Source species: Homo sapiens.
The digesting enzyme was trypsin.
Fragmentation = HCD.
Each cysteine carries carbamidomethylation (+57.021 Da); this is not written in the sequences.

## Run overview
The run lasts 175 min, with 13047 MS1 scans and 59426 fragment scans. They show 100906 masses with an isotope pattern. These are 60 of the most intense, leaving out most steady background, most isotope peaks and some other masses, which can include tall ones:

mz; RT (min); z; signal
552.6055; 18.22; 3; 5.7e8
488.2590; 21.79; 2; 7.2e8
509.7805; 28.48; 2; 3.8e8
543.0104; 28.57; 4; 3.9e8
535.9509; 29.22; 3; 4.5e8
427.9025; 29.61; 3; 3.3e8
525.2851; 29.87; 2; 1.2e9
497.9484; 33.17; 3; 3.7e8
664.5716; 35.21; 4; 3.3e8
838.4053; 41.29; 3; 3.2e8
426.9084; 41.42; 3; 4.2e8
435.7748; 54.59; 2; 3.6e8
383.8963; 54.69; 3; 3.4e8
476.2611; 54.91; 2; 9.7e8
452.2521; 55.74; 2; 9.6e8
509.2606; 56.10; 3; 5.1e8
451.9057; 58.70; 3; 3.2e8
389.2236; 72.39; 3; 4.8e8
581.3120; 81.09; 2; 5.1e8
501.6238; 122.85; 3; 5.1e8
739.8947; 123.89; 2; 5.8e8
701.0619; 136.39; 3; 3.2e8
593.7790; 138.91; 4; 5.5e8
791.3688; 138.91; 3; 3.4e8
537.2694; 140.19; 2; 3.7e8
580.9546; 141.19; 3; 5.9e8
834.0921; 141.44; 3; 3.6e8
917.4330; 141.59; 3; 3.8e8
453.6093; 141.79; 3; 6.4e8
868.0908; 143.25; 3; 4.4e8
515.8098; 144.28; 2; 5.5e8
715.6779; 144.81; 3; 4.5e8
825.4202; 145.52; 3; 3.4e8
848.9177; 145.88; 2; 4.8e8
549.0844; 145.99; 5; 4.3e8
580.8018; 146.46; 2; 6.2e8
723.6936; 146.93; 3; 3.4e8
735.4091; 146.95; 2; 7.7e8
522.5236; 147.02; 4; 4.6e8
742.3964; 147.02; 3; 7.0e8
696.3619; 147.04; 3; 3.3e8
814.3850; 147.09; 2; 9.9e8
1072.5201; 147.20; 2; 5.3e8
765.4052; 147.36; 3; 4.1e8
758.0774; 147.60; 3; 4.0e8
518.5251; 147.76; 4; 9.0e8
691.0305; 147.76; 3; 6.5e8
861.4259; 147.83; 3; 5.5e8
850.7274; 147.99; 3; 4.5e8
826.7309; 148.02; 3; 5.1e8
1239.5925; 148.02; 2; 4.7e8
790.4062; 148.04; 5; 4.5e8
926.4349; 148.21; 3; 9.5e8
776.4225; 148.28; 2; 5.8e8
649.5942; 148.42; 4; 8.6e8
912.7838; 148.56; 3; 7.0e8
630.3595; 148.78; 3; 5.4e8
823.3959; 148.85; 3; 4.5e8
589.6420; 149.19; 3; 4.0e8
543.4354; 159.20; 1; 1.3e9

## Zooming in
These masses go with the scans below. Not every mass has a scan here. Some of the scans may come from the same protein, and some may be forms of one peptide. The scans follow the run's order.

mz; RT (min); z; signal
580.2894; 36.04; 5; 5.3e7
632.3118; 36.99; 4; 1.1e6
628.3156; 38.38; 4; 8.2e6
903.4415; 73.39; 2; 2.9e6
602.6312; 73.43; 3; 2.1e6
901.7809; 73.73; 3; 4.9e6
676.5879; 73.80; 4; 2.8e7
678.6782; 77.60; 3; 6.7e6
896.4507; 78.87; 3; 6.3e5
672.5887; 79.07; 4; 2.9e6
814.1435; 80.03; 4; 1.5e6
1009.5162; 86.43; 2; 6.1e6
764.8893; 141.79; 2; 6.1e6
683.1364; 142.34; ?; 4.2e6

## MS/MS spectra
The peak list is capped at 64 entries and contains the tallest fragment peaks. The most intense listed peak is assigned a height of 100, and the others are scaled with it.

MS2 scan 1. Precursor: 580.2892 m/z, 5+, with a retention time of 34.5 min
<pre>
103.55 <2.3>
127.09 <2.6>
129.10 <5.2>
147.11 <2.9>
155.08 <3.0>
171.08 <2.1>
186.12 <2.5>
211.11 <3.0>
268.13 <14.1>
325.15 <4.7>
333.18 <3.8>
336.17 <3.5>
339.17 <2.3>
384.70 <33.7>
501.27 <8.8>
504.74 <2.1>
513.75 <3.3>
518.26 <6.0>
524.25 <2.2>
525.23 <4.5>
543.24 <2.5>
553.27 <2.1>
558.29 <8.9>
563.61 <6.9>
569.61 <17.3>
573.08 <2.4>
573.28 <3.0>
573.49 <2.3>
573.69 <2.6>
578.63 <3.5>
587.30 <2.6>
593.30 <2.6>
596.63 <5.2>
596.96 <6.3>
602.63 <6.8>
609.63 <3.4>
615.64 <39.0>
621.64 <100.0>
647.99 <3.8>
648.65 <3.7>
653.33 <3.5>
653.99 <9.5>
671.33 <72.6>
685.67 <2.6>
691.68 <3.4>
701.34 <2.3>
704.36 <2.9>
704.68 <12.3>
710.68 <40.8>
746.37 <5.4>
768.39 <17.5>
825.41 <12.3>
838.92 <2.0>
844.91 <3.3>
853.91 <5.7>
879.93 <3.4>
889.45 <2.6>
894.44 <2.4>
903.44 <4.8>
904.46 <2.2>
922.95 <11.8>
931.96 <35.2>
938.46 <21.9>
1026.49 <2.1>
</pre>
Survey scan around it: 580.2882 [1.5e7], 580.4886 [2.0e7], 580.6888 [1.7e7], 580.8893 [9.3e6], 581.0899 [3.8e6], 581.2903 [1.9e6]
Ions assigned: 147.11 y1, 333.18 y3, 501.27 y5, 558.29 y6, 671.33 y7, 336.17 y7(2+), 768.39 y8, 384.70 y8(2+), 825.41 y9, 938.46 y10, 518.26 y11(2+), 1026.49 b11, 513.75 b11(2+), 704.36 b15(2+), 853.91 b18(2+), 569.61 b18(3+), 903.44 b19(2+), 602.63 b19(3+), 931.96 b20(2+), 621.64 b20(3+), 653.99 b21(3+), 691.68 b22(3+), 710.68 b23(3+), 129.10 y1-H2O, 653.33 y7-H2O, 587.30 y13-H2O(2+), 504.74 b11-H2O(2+), 553.27 b12-H2O(2+), 844.91 b18-H2O(2+), 894.44 b19-H2O(2+), 922.95 b20-H2O(2+), 127.09 GP-CO internal, 155.08 GP internal, 171.08 P[Oxidation]G internal, 186.12 GK internal, 211.11 PP[Oxidation] internal, 268.13 GPP[Oxidation] internal, 325.15 GPP[Oxidation]G internal, 339.17 P[Oxidation]GPA internal, 525.23 P[Oxidation]GPAGE internal
Top candidate: EGGKGPRGETGPAGRP[Oxidation]GEVGPP[Oxidation]GPP[Oxidation]GPAGEK
ID confidence: 0.35
Competing matches: none close
Source protein: Collagen alpha-1(I) chain (COL1A1, P02452), if the peptide is right

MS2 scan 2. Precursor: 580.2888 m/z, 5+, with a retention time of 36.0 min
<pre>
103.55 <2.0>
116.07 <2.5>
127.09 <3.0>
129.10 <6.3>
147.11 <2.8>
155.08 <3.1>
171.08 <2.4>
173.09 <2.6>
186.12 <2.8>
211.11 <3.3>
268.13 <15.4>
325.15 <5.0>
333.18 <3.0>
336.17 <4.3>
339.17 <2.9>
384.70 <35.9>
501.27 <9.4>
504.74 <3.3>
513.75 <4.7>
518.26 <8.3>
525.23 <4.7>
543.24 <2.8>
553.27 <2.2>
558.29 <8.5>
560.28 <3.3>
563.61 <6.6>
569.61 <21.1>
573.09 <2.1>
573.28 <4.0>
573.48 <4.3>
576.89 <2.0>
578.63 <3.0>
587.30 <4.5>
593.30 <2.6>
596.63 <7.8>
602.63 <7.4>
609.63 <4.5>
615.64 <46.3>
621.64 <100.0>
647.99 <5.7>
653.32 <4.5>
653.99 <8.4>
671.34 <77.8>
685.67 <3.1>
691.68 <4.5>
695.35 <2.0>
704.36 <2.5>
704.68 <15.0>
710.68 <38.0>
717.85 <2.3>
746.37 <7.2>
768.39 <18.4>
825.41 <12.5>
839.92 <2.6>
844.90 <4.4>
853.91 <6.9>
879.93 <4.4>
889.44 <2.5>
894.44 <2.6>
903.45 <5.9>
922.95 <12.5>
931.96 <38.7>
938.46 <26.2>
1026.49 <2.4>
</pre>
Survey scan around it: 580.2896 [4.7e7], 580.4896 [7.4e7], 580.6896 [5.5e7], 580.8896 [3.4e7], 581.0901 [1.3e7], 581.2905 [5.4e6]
Ions assigned: 147.11 y1, 333.18 y3, 501.27 y5, 558.29 y6, 671.34 y7, 336.17 y7(2+), 768.39 y8, 384.70 y8(2+), 825.41 y9, 938.46 y10, 518.26 y11(2+), 1026.49 b11, 513.75 b11(2+), 704.36 b15(2+), 853.91 b18(2+), 569.61 b18(3+), 903.45 b19(2+), 602.63 b19(3+), 931.96 b20(2+), 621.64 b20(3+), 653.99 b21(3+), 691.68 b22(3+), 710.68 b23(3+), 129.10 y1-H2O, 653.32 y7-H2O, 587.30 y13-H2O(2+), 504.74 b11-H2O(2+), 553.27 b12-H2O(2+), 695.35 b15-H2O(2+), 844.90 b18-H2O(2+), 894.44 b19-H2O(2+), 922.95 b20-H2O(2+), 576.89 precursor-NH3(5+), 127.09 GP-CO internal, 155.08 GP internal, 171.08 P[Oxidation]G internal, 186.12 GK internal, 211.11 PP[Oxidation] internal, 268.13 GPP[Oxidation] internal, 325.15 GPP[Oxidation]G internal, 339.17 P[Oxidation]GPA internal, 525.23 P[Oxidation]GPAGE internal
Top candidate: EGGKGPRGETGPAGRP[Oxidation]GEVGPP[Oxidation]GPP[Oxidation]GPAGEK
ID confidence: 0.40
Competing matches: none close
Source protein: Collagen alpha-1(I) chain (COL1A1, P02452), if the peptide is right

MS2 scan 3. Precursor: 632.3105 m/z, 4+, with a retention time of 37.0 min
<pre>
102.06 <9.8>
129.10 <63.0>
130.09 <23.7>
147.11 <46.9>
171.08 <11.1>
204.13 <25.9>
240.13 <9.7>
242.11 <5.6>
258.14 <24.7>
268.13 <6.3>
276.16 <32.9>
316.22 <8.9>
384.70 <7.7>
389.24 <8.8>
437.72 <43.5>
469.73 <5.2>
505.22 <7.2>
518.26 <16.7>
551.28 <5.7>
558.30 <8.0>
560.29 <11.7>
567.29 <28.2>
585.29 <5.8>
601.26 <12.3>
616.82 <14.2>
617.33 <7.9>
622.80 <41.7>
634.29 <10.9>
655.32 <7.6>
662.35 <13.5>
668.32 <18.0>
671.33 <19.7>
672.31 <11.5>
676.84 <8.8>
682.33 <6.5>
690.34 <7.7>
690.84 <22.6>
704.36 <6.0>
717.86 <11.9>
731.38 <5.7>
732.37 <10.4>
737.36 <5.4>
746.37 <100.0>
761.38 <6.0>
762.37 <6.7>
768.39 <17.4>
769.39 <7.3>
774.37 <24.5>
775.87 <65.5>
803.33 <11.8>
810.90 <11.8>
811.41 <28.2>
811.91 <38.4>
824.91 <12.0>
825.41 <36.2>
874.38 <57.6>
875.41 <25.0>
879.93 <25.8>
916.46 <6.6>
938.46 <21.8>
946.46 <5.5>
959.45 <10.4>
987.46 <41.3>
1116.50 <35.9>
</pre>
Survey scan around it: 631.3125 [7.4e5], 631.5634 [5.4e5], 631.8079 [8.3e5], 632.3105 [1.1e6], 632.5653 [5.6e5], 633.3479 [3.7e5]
Ions assigned: 147.11 y1, 276.16 y2, 671.33 y7, 768.39 y8, 384.70 y8(2+), 825.41 y9, 938.46 y10, 469.73 y10(2+), 518.26 y11(2+), 655.32 b7, 668.32 b14(2+), 717.86 b15(2+), 746.37 b16(2+), 879.93 b19(2+), 129.10 y1-H2O, 130.09 y1-NH3, 258.14 y2-H2O, 737.36 b16-H2O(2+), 268.13 GPP[Oxidation] internal, 102.06 E immonium
Top candidate: GPRGETGPAGRP[Oxidation]GEVGPP[Oxidation]GPP[Oxidation]GPAGEK
ID confidence: 0.35
Competing matches: none close
Source protein: Collagen alpha-1(I) chain (COL1A1, P02452), if the peptide is right

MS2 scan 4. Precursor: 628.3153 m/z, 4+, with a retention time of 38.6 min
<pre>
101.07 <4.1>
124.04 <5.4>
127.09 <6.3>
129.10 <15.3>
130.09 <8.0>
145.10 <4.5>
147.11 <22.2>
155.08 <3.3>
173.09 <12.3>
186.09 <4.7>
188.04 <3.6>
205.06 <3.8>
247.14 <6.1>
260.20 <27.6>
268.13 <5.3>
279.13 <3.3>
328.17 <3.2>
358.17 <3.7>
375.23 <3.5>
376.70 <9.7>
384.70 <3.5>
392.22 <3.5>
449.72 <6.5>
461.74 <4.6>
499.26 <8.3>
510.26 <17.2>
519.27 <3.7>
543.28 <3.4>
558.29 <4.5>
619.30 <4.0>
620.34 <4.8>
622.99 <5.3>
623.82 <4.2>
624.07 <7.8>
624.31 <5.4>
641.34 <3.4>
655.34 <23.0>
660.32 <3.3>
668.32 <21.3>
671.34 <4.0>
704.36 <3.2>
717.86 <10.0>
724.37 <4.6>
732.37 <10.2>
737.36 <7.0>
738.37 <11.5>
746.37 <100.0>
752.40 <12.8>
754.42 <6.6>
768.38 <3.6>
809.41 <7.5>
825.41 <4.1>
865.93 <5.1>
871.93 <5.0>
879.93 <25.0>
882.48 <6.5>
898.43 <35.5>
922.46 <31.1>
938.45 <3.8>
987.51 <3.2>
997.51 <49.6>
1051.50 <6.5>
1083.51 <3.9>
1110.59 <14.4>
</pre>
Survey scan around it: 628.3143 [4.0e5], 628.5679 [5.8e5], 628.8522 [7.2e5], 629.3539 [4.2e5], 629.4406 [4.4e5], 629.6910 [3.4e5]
Ions assigned: none
Top candidate: none found

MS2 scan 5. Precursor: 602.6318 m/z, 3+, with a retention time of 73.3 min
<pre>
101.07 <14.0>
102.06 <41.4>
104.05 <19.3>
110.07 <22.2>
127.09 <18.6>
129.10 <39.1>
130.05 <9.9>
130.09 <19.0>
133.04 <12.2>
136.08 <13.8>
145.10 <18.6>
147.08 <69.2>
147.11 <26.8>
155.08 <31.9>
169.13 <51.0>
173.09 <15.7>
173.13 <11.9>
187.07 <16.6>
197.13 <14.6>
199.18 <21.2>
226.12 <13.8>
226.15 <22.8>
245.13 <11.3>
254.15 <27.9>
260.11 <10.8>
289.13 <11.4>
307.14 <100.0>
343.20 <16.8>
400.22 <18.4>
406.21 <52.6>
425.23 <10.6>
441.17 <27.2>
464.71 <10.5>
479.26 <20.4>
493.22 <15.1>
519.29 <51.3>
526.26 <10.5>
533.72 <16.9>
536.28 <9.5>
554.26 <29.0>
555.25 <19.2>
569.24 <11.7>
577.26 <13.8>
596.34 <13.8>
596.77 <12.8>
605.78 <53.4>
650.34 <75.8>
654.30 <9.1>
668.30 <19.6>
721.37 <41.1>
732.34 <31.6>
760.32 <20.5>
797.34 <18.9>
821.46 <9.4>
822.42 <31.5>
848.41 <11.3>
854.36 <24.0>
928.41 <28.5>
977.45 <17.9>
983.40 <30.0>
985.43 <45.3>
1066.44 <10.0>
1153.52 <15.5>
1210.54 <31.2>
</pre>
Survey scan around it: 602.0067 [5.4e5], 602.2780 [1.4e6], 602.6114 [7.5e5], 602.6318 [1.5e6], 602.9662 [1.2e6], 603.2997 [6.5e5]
Ions assigned: 147.08 y2, 343.20 y4, 400.22 y5, 596.34 y7, 821.46 y10, 760.32 b8, 928.41 b10, 464.71 b10(2+), 985.43 b11, 493.22 b11(2+), 1153.52 b13, 577.26 b13(2+), 1210.54 b14, 605.78 b14(2+), 654.30 b15(2+), 732.34 b17(2+), 822.42 y19-H2O(2+), 596.77 b14-H2O(2+), 226.12 GPA internal, 254.15 GPV internal, 479.26 PAGPVG internal, 102.06 E immonium
Top candidate: SGDRGETGPAGPAGPVGPVGA
ID confidence: 0.90
Competing matches: none close
Source protein: Collagen alpha-1(I) chain (COL1A1, P02452)

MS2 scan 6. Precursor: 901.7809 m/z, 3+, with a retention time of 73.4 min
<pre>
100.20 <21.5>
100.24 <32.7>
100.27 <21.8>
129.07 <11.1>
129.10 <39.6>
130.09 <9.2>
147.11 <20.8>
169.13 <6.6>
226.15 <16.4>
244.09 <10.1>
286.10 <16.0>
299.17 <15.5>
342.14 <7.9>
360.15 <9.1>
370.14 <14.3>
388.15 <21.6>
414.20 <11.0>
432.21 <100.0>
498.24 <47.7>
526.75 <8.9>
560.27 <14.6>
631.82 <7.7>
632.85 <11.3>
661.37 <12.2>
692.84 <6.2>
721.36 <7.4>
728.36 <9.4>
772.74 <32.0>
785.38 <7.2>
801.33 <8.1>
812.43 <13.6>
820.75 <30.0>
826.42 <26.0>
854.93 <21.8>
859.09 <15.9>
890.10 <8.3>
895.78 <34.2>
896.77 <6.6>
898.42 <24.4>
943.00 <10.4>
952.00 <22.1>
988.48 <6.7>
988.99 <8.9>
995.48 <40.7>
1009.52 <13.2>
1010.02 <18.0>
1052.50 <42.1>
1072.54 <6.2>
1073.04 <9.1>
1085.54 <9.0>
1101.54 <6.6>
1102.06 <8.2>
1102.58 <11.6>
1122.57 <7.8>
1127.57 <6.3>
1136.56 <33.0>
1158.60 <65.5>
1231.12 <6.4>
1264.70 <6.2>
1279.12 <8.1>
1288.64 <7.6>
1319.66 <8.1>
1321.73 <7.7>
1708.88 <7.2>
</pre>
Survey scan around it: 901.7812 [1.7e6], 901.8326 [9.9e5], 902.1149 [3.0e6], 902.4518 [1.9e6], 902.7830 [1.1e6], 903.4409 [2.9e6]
Ions assigned: 147.11 y1, 432.21 y4, 560.27 y6, 728.36 y8, 785.38 y9, 898.42 y10, 995.48 y11, 498.24 y11(2+), 1052.50 y12, 526.75 y12(2+), 631.82 y14(2+), 1319.66 y15, 952.00 y21(2+), 1009.52 y22(2+), 1102.06 y24(2+), 1158.60 y25(2+), 820.75 y27(3+), 859.09 y28(3+), 129.07 b2, 244.09 b3, 388.15 b5, 801.33 b9, 692.84 b15(2+), 721.36 b16(2+), 826.42 b18(2+), 854.93 b19(2+), 1072.54 b24(2+), 1136.56 b26(2+), 1279.12 b29(2+), 129.10 y1-H2O, 130.09 y1-NH3, 414.20 y4-H2O, 943.00 y21-H2O(2+), 370.14 b5-H2O, 1127.57 b26-H2O(2+), 360.15 a5, 895.78 precursor-H2O(3+), 286.10 P[Oxidation]GD internal, 299.17 P[Oxidation]GK internal, 1010.02 y22(2+) 13C, 1073.04 b24(2+) 13C
Top candidate: GADGSP[Oxidation]GKDGVRGLTGPIGPP[Oxidation]GPAGAP[Oxidation]GDK
ID confidence: 0.75
Competing matches: none close
Source protein: Collagen alpha-1(I) chain (COL1A1, P02452), if the peptide is right

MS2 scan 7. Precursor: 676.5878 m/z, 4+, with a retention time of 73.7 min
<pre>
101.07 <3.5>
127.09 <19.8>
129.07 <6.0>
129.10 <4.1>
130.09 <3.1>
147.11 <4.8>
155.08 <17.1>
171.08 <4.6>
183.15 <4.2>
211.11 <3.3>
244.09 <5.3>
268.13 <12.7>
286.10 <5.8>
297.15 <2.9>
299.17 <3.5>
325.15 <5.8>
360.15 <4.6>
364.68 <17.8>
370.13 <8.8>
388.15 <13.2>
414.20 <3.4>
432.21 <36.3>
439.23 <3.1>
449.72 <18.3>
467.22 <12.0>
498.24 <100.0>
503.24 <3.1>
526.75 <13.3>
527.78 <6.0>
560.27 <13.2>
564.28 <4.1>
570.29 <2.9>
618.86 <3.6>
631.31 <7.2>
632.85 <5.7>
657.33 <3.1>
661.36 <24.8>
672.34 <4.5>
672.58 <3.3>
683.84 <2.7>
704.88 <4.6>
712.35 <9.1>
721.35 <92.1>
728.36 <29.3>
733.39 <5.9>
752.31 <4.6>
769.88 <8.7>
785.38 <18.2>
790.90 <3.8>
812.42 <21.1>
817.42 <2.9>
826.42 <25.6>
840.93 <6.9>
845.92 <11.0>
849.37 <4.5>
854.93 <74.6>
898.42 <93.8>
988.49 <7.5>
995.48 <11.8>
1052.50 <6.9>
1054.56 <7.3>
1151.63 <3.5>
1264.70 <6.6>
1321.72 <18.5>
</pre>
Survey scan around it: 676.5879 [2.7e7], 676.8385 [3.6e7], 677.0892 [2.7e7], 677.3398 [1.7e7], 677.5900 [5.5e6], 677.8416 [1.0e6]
Ions assigned: 147.11 y1, 432.21 y4, 503.24 y5, 560.27 y6, 631.31 y7, 728.36 y8, 364.68 y8(2+), 785.38 y9, 898.42 y10, 449.72 y10(2+), 995.48 y11, 498.24 y11(2+), 1052.50 y12, 526.75 y12(2+), 129.07 b2, 244.09 b3, 388.15 b5, 721.35 b16(2+), 769.88 b17(2+), 826.42 b18(2+), 854.93 b19(2+), 570.29 b19(3+), 988.49 b22(2+), 129.10 y1-H2O, 130.09 y1-NH3, 414.20 y4-H2O, 370.13 b5-H2O, 683.84 b15-H2O(2+), 712.35 b16-H2O(2+), 817.42 b18-H2O(2+), 845.92 b19-H2O(2+), 101.07 a2, 360.15 a5, 672.34 precursor-NH3(4+), 127.09 GP-CO internal, 155.08 GP internal, 171.08 P[Oxidation]G internal, 211.11 PP[Oxidation] internal, 268.13 GPP[Oxidation] internal, 286.10 P[Oxidation]GD internal, 297.15 PAGA internal, 299.17 P[Oxidation]GK internal, 325.15 GPP[Oxidation]G internal, 467.22 P[Oxidation]GPAGA internal, 672.58 precursor-NH3(4+) 13C
Top candidate: GADGSP[Oxidation]GKDGVRGLTGPIGPP[Oxidation]GPAGAP[Oxidation]GDK
ID confidence: 0.65
Competing matches: none close
Source protein: Collagen alpha-1(I) chain (COL1A1, P02452), if the peptide is right

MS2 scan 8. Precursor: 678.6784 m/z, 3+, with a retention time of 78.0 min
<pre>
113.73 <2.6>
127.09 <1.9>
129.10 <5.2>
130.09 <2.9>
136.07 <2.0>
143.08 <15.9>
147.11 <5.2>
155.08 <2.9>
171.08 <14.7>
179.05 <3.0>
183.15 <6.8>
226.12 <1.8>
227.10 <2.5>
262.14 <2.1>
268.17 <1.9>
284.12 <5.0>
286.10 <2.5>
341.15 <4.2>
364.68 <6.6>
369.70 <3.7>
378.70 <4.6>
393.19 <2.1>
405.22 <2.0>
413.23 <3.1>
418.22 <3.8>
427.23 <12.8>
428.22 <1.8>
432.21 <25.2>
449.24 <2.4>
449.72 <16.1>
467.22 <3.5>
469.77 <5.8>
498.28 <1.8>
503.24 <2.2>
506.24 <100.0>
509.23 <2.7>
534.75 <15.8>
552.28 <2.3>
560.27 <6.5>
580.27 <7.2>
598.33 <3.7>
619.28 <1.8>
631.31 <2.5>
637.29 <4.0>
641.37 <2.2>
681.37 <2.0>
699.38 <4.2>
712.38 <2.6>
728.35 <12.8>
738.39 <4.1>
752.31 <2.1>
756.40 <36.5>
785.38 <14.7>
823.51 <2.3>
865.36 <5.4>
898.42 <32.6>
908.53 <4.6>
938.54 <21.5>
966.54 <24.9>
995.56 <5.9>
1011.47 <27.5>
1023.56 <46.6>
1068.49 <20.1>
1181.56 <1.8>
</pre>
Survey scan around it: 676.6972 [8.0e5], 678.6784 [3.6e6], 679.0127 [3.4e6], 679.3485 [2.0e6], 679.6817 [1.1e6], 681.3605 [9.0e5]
Ions assigned: 147.11 y1, 262.14 y2, 432.21 y4, 503.24 y5, 560.27 y6, 631.31 y7, 728.35 y8, 364.68 y8(2+), 785.38 y9, 393.19 y9(2+), 898.42 y10, 449.72 y10(2+), 1011.47 y11, 506.24 y11(2+), 1068.49 y12, 534.75 y12(2+), 428.22 b4, 598.33 b6, 699.38 b7, 756.40 b8, 378.70 b8(2+), 427.23 b9(2+), 966.54 b10, 1023.56 b11, 129.10 y1-H2O, 130.09 y1-NH3, 681.37 b7-H2O, 738.39 b8-H2O, 369.70 b8-H2O(2+), 418.22 b9-H2O(2+), 938.54 a10, 995.56 a11, 127.09 GP-CO internal, 143.08 GP[Oxidation]-CO internal, 155.08 GP internal, 171.08 GP[Oxidation] internal, 226.12 GPA internal, 227.10 P[Oxidation]P[Oxidation] internal, 268.17 GPI internal, 284.12 GP[Oxidation]P[Oxidation] internal, 286.10 P[Oxidation]GD internal, 341.15 GP[Oxidation]P[Oxidation]G internal, 467.22 P[Oxidation]GPAGA internal, 509.23 P[Oxidation]P[Oxidation]GPAG internal
Top candidate: DGVRGLTGPIGP[Oxidation]P[Oxidation]GPAGAP[Oxidation]GDK
ID confidence: 0.75
Competing matches: none close
Source protein: Collagen alpha-1(I) chain (COL1A1, P02452), if the peptide is right

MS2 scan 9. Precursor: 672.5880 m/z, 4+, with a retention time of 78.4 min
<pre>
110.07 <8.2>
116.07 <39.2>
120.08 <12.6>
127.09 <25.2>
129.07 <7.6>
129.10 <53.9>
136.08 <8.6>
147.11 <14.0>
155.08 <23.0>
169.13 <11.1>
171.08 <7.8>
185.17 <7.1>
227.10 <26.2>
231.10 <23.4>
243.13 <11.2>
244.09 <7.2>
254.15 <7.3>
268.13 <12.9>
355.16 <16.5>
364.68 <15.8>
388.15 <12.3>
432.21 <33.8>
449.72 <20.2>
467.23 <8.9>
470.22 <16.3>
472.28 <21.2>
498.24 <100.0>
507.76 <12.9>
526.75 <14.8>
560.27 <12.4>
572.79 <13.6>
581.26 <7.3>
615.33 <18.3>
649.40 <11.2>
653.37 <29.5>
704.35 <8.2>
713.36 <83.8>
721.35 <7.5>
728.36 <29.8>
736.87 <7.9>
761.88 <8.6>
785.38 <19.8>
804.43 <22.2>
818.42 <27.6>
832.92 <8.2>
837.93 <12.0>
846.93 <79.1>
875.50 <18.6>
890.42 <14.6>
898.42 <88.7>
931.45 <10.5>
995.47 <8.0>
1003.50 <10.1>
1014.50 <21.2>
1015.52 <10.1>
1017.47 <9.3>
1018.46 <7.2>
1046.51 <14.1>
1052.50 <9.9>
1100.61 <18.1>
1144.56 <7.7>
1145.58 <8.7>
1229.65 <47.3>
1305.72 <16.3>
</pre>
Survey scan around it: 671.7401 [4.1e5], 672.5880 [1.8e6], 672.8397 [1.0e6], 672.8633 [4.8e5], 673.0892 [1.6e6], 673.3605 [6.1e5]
Ions assigned: 147.11 y1, 432.21 y4, 560.27 y6, 728.36 y8, 364.68 y8(2+), 785.38 y9, 898.42 y10, 449.72 y10(2+), 995.47 y11, 498.24 y11(2+), 1052.50 y12, 526.75 y12(2+), 129.07 b2, 244.09 b3, 388.15 b5, 713.36 b16(2+), 761.88 b17(2+), 818.42 b18(2+), 846.93 b19(2+), 129.10 y1-H2O, 704.35 b16-H2O(2+), 837.93 b19-H2O(2+), 127.09 PG-CO internal, 155.08 PG internal, 171.08 P[Oxidation]G internal, 268.13 GPP[Oxidation] internal, 467.23 P[Oxidation]GPAGA internal
Top candidate: GADGSPGKDGVRGLTGPIGPP[Oxidation]GPAGAP[Oxidation]GDK
ID confidence: 0.40
Competing matches: none close
Source protein: Collagen alpha-1(I) chain (COL1A1, P02452), if the peptide is right

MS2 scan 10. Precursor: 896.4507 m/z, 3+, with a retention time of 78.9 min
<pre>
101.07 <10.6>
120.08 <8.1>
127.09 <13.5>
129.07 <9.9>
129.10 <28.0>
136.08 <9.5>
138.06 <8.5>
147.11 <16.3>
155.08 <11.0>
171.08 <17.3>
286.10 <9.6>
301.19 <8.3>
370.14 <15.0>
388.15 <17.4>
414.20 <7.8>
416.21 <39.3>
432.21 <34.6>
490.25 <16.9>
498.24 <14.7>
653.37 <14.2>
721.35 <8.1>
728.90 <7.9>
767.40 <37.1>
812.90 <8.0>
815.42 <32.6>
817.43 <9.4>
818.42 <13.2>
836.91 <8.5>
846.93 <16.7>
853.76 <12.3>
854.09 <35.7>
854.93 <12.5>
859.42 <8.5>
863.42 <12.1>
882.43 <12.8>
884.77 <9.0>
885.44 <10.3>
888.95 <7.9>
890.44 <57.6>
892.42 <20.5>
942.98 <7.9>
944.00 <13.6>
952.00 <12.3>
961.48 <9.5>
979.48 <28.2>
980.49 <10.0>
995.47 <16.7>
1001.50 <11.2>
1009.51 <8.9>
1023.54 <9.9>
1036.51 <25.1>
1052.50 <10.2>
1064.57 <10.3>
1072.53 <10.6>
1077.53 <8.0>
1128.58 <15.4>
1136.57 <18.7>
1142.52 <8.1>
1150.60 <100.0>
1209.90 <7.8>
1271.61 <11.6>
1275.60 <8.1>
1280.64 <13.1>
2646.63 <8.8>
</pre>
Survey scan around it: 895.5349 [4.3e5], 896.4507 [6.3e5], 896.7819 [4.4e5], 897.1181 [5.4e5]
Ions assigned: 147.11 y1, 432.21 y4, 882.43 y10, 979.48 y11, 490.25 y11(2+), 1036.51 y12, 944.00 y21(2+), 1001.50 y22(2+), 1150.60 y25(2+), 815.42 y27(3+), 853.76 y28(3+), 129.07 b2, 388.15 b5, 721.35 b16(2+), 854.93 b19(2+), 952.00 b21(2+), 980.49 b22(2+), 1128.58 b26(2+), 129.10 y1-H2O, 414.20 y4-H2O, 961.48 y11-H2O, 1271.61 y28-NH3(2+), 370.14 b5-H2O, 817.43 b18-H2O(2+), 942.98 b21-H2O(2+), 101.07 a2, 890.44 precursor-H2O(3+), 127.09 GP-CO internal, 155.08 GP internal, 171.08 P[Oxidation]G internal, 286.10 P[Oxidation]GD internal, 854.09 y28(3+) 13C
Top candidate: GADGSP[Oxidation]GKDGVRGLTGPIGPPGPAGAP[Oxidation]GDK
ID confidence: 0.15
Competing matches: GADGSP[Oxidation]GKDGVRGLTGPIGPPGP[Oxidation]AGAPGDK (prob. 0.15); GADGSP[Oxidation]GKDGVRGLTGPIGPP[Oxidation]GPAGAPGDK (prob. 0.10)
Source protein: Collagen alpha-1(I) chain (COL1A1, P02452), if the peptide is right

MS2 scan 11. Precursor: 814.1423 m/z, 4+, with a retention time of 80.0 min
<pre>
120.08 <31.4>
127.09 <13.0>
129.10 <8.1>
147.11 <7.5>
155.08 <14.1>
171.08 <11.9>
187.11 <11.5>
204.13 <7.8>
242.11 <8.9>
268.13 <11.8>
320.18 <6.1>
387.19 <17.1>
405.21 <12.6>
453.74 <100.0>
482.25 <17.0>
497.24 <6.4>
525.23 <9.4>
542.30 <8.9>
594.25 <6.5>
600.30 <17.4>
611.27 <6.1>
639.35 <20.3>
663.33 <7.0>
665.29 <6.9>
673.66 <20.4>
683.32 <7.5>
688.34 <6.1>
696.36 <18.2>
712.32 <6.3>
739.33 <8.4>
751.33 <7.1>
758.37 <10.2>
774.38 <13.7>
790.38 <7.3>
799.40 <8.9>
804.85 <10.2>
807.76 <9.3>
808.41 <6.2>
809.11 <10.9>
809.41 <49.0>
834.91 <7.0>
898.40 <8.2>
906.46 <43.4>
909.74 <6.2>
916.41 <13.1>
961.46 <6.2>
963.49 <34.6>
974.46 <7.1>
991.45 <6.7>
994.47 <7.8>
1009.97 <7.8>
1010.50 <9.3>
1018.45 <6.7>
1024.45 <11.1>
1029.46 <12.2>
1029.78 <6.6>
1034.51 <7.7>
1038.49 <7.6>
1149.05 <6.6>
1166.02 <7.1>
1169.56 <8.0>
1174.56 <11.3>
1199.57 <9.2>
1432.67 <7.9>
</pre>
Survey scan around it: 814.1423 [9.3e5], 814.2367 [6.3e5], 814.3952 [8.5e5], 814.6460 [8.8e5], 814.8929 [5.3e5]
Ions assigned: 147.11 y1, 204.13 y2, 542.30 y6, 639.35 y7, 320.18 y7(2+), 696.36 y8, 809.41 y9, 405.21 y9(2+), 906.46 y10, 453.74 y10(2+), 963.49 y11, 482.25 y11(2+), 1034.51 y12, 994.47 y34(3+), 611.27 b8, 712.32 b9, 916.41 b11, 1029.46 b12, 799.40 b19(2+), 1174.56 b28(2+), 129.10 y1-H2O, 187.11 y2-NH3, 751.33 b10-H2O, 898.40 b11-H2O, 790.38 b19-H2O(2+), 1166.02 b28-NH3(2+), 1432.67 b34-H2O(2+), 127.09 GP-CO internal, 155.08 GP internal, 171.08 P[Oxidation]G internal, 242.11 P[Oxidation]GA internal, 268.13 GPP[Oxidation] internal, 497.24 PP[Oxidation]GATG internal, 120.08 F immonium
Top candidate: GSAGPP[Oxidation]GATGFP[Oxidation]GAAGRVGPP[Oxidation]GPSGNAGPP[Oxidation]GPP[Oxidation]GPAGK
ID confidence: 0.25
Competing matches: none close
Source protein: Collagen alpha-1(I) chain (COL1A1, P02452), if the peptide is right

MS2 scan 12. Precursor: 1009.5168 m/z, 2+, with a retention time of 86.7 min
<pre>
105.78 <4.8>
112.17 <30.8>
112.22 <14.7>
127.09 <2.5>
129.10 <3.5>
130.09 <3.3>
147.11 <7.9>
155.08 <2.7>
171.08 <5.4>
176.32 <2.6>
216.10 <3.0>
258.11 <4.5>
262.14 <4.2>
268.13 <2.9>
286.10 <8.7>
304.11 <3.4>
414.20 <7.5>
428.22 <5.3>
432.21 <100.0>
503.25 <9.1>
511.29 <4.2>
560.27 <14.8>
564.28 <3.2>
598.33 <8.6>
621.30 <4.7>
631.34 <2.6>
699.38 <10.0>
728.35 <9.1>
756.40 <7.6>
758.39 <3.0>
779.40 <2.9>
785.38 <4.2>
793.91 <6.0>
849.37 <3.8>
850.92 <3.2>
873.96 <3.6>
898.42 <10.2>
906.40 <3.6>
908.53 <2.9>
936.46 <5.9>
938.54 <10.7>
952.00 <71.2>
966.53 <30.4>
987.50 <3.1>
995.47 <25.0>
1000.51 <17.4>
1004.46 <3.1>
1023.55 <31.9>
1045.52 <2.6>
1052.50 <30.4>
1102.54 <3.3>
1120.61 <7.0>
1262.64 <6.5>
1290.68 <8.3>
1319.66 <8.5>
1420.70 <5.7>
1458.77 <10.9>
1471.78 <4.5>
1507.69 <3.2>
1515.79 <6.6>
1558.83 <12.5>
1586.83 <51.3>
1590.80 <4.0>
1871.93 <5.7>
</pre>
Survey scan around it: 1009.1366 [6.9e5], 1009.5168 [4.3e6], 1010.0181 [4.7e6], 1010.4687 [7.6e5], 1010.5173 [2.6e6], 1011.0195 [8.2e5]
Ions assigned: 147.11 y1, 262.14 y2, 432.21 y4, 503.25 y5, 560.27 y6, 728.35 y8, 785.38 y9, 898.42 y10, 995.47 y11, 1052.50 y12, 1262.64 y14, 1319.66 y15, 1420.70 y16, 1590.80 y18, 873.96 y19(2+), 952.00 y21(2+), 428.22 b4, 598.33 b6, 699.38 b7, 756.40 b8, 966.53 b10, 1023.55 b11, 1120.61 b12, 1290.68 b14, 1458.77 b16, 1515.79 b17, 758.39 b17(2+), 1586.83 b18, 793.91 b18(2+), 1871.93 b21, 936.46 b21(2+), 129.10 y1-H2O, 130.09 y1-NH3, 414.20 y4-H2O, 938.54 a10, 1558.83 a18, 1000.51 precursor-H2O(2+), 127.09 GP-CO internal, 155.08 GP internal, 171.08 P[Oxidation]G internal, 268.13 GPP[Oxidation] internal, 286.10 P[Oxidation]GD internal
Top candidate: DGVRGLTGPIGPP[Oxidation]GPAGAP[Oxidation]GDK
ID confidence: 0.75
Competing matches: none close
Source protein: Collagen alpha-1(I) chain (COL1A1, P02452), if the peptide is right

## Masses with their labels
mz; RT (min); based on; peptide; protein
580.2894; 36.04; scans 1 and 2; EGGKGPRGETGPAGRP[Oxidation]GEVGPP[Oxidation]GPP[Oxidation]GPAGEK (only a guess); COL1A1, if the peptide is right
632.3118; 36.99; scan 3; GPRGETGPAGRP[Oxidation]GEVGPP[Oxidation]GPP[Oxidation]GPAGEK (only a guess); COL1A1, if the peptide is right
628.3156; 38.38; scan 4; unknown; -
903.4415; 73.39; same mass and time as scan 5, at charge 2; SGDRGETGPAGPAGPVGPVGA; COL1A1
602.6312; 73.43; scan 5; SGDRGETGPAGPAGPVGPVGA; COL1A1
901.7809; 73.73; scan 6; GADGSP[Oxidation]GKDGVRGLTGPIGPP[Oxidation]GPAGAP[Oxidation]GDK (uncertain); COL1A1, if the peptide is right
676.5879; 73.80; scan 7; GADGSP[Oxidation]GKDGVRGLTGPIGPP[Oxidation]GPAGAP[Oxidation]GDK (uncertain); COL1A1, if the peptide is right
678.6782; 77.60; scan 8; DGVRGLTGPIGP[Oxidation]P[Oxidation]GPAGAP[Oxidation]GDK (uncertain); COL1A1, if the peptide is right
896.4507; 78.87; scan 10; GADGSP[Oxidation]GKDGVRGLTGPIGPPGPAGAP[Oxidation]GDK (only a guess); COL1A1, if the peptide is right
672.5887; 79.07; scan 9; GADGSPGKDGVRGLTGPIGPP[Oxidation]GPAGAP[Oxidation]GDK (only a guess); COL1A1, if the peptide is right
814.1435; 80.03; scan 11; GSAGPP[Oxidation]GATGFP[Oxidation]GAAGRVGPP[Oxidation]GPSGNAGPP[Oxidation]GPP[Oxidation]GPAGK (only a guess); COL1A1, if the peptide is right
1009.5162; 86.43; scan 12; DGVRGLTGPIGPP[Oxidation]GPAGAP[Oxidation]GDK (uncertain); COL1A1, if the peptide is right
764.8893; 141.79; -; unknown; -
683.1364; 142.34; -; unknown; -